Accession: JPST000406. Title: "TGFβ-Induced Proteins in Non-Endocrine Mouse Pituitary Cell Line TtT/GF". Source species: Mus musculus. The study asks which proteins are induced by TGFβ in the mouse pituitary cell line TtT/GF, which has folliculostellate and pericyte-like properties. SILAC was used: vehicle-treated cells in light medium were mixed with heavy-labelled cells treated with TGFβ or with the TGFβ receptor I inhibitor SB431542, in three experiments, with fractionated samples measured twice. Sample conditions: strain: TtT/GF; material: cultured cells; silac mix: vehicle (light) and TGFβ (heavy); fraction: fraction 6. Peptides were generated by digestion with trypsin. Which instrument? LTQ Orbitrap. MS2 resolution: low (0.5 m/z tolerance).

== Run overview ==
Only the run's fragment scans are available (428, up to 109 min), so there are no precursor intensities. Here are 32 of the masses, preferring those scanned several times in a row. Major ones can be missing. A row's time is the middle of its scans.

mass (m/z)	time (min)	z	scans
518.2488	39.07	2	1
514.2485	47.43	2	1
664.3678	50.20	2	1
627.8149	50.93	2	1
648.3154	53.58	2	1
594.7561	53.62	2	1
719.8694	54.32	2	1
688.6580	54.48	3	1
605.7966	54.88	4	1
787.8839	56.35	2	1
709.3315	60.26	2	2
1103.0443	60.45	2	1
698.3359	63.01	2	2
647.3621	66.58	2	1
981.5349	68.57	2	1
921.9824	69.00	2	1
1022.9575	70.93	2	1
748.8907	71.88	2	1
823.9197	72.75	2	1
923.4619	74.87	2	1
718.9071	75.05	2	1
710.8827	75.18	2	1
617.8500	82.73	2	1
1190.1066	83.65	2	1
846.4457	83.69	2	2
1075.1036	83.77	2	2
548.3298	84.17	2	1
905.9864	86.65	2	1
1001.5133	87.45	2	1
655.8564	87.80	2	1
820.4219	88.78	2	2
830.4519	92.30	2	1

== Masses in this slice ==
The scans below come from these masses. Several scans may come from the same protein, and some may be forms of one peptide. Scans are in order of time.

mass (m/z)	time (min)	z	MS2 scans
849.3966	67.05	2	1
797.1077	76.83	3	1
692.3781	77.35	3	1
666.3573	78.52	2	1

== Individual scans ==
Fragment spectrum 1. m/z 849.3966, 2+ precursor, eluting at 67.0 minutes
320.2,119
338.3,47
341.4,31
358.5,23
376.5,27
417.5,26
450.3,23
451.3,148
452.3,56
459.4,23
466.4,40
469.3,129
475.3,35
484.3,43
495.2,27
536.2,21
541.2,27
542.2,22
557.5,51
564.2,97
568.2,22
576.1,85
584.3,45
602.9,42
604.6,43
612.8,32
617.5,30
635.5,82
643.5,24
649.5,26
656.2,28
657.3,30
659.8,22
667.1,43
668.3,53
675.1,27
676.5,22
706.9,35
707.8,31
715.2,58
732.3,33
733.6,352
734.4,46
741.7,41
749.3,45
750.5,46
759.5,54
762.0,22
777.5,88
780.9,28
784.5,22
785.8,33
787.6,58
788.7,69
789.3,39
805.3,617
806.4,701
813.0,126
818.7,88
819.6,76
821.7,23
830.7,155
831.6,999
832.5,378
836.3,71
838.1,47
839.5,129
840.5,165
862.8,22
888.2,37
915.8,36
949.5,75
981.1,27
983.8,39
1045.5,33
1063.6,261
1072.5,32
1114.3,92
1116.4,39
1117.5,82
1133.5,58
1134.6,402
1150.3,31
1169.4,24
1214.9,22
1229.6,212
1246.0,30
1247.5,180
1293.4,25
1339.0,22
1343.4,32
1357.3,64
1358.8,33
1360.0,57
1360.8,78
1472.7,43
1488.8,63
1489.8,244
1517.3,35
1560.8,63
Candidate: HAELIANSFMDQC[+57.0215]R[+6.0201] (high)
Peaks accounted for:
mz,ion
341.4,y2
469.3,y3
584.3,y4
949.5,y7
475.3,y7 2+
1063.6,y8
1134.6,y9
1247.5,y10
1360.8,y11
1489.8,y12
1560.8,y13
780.9,y13 2+
338.3,b3
451.3,b4
564.2,b5
635.5,b6
1229.6,b11
1045.5,y8-H2O
1117.5,y9-NH3
1472.7,y12-NH3
320.2,b3-H2O
617.5,b6-H2O
732.3,b7-NH3
840.5,prec-H2O 2+

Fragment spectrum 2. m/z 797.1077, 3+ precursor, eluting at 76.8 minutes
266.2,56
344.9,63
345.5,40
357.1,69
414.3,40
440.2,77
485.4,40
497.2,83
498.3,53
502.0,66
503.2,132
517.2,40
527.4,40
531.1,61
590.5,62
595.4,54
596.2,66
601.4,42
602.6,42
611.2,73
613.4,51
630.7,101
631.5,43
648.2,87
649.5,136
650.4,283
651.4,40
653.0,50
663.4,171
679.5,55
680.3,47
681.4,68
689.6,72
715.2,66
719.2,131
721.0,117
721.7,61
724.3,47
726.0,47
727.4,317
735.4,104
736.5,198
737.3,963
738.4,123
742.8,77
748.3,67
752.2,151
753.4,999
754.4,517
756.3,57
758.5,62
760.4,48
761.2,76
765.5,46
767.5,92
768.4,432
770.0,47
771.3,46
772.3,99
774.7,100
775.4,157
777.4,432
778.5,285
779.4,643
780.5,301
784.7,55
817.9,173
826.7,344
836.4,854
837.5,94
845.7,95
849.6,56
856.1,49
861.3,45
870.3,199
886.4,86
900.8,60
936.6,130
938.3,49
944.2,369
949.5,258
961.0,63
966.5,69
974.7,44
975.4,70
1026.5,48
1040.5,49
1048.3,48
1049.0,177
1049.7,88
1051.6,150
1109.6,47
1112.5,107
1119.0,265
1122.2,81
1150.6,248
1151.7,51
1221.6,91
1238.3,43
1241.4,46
Candidate: ASK[+6.0201]PLPPAPAPDEYLVSPITGEK[+6.0201] (high)
Peaks accounted for:
mz,ion
440.2,y4
650.4,y6
737.3,y7
836.4,y8
949.5,y9
1112.5,y10
727.4,y13 2+
944.2,y18 2+
1049.0,y20 2+
503.2,b5
768.4,b8
936.6,b10
721.0,b14 2+
777.4,b15 2+
826.7,b16 2+
870.3,b17 2+
1119.0,b22 2+
886.4,y17-H2O 2+
1150.6,y22-H2O 2+
817.9,b16-H2O 2+
651.4,y6 13C
738.4,y7 13C
837.5,y8 13C

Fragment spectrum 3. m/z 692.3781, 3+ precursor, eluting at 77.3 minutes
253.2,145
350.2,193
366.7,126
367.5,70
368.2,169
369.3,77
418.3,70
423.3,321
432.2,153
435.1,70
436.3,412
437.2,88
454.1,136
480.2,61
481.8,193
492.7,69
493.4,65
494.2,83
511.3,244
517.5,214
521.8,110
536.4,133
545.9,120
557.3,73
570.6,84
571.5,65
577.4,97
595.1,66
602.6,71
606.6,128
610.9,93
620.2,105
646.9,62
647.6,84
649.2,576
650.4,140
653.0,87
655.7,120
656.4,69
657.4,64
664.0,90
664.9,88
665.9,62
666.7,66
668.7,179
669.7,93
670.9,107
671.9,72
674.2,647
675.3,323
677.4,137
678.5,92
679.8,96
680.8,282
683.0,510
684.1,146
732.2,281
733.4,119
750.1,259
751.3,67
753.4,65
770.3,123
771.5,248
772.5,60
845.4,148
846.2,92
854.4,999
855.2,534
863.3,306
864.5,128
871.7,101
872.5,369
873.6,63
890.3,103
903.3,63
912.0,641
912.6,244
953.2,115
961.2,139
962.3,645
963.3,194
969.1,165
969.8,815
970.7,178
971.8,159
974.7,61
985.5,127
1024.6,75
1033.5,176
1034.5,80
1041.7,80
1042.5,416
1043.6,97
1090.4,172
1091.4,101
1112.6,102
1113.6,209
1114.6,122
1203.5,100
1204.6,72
Candidate: HDDPALTLVAGLTSNK[+6.0201]PADK[+6.0201] (high)
Peaks accounted for:
mz,ion
436.3,y4
771.5,y7
872.5,y8
985.5,y9
493.4,y9 2+
1042.5,y10
521.8,y10 2+
1113.6,y11
557.3,y11 2+
770.3,y15 2+
854.4,y17 2+
912.0,y18 2+
969.8,y19 2+
646.9,y19 3+
253.2,b2
368.2,b3
649.2,b6
750.1,b7
863.3,b8
432.2,b8 2+
481.8,b9 2+
1033.5,b10
517.5,b10 2+
1090.4,b11
545.9,b11 2+
1203.5,b12
653.0,b13 2+
418.3,y4-H2O
1024.6,y10-H2O
732.2,b7-H2O
845.4,b8-H2O or y17-H2O 2+
962.3,b19 2+ or b9
437.2,y4 13C
733.4,b7-H2O 13C
751.3,b7 13C
772.5,y7 13C
864.5,b8 13C
873.6,y8 13C
1034.5,b10 13C
1043.6,y10 13C
1091.4,b11 13C
1114.6,y11 13C
1204.6,b12 13C

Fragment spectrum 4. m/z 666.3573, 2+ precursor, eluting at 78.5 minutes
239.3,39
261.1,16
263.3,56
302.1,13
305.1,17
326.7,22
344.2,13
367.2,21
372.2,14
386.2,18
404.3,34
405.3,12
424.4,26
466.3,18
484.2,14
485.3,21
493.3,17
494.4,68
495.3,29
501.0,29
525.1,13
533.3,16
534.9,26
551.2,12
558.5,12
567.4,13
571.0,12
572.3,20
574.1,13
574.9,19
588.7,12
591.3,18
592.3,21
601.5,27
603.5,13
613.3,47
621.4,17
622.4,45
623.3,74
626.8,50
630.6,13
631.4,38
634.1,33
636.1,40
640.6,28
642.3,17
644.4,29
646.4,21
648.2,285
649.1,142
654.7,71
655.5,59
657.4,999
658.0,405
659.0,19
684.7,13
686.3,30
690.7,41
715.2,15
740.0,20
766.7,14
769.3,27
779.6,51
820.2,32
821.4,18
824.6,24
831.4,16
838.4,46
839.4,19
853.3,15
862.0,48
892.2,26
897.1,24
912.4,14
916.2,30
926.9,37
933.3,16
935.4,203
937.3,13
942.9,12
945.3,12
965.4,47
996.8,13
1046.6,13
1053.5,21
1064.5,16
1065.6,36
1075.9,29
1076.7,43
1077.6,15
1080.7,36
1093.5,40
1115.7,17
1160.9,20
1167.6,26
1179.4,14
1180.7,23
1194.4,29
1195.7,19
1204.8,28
Candidate: HTQWGLDLLDK[+6.0201] (high)
Peaks accounted for:
mz,ion
494.4,y4
779.6,y7
965.4,y8
1093.5,y9
239.3,b2
367.2,b3
838.4,b7
657.4,prec-H2O 2+
495.3,y4 13C
839.4,b7 13C

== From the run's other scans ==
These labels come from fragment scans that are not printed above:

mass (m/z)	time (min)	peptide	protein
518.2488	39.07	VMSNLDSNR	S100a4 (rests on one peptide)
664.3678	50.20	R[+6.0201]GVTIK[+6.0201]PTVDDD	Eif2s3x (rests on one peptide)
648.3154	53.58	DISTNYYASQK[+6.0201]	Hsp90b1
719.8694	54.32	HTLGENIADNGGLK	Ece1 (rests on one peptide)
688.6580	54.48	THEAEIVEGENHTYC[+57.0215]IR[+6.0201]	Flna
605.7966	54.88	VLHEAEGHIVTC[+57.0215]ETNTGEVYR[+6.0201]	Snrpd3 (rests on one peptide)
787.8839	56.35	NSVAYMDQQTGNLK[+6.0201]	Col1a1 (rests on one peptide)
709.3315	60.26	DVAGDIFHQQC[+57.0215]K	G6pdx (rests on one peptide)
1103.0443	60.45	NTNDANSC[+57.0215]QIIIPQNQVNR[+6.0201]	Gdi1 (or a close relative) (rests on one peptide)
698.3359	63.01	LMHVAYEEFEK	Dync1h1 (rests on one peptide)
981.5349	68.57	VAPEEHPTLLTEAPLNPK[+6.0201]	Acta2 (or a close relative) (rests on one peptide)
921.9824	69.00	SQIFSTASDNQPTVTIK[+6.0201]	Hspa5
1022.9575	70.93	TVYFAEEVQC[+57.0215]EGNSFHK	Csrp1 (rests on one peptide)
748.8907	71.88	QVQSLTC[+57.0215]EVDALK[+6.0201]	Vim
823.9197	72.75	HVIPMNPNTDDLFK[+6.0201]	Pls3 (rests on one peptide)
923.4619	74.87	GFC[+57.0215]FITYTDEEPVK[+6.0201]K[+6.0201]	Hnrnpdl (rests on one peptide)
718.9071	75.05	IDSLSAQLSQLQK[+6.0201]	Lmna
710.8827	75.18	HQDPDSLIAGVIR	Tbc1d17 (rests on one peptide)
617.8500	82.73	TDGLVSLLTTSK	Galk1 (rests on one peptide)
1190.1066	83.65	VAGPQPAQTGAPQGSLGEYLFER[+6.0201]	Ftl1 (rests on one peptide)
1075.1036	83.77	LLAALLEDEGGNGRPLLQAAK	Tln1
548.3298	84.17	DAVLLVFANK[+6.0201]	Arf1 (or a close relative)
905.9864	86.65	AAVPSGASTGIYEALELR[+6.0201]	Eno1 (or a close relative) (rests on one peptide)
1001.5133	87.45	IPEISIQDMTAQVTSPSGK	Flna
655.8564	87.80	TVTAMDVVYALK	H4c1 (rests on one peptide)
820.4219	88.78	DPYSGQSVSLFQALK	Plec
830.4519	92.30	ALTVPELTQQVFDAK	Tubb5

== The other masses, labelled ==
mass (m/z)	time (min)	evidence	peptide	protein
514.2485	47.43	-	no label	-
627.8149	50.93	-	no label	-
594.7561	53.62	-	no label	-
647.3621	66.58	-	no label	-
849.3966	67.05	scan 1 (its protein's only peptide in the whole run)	HAELIANSFMDQC[+57.0215]R[+6.0201]	Atxn10 (rests on one peptide)
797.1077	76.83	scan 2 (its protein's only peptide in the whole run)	ASK[+6.0201]PLPPAPAPDEYLVSPITGEK[+6.0201]	Sf3a1 (rests on one peptide)
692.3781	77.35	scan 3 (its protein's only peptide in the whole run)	HDDPALTLVAGLTSNK[+6.0201]PADK[+6.0201]	Pdxdc1 (rests on one peptide)
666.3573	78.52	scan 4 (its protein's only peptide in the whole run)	HTQWGLDLLDK[+6.0201]	Trip10 (rests on one peptide)
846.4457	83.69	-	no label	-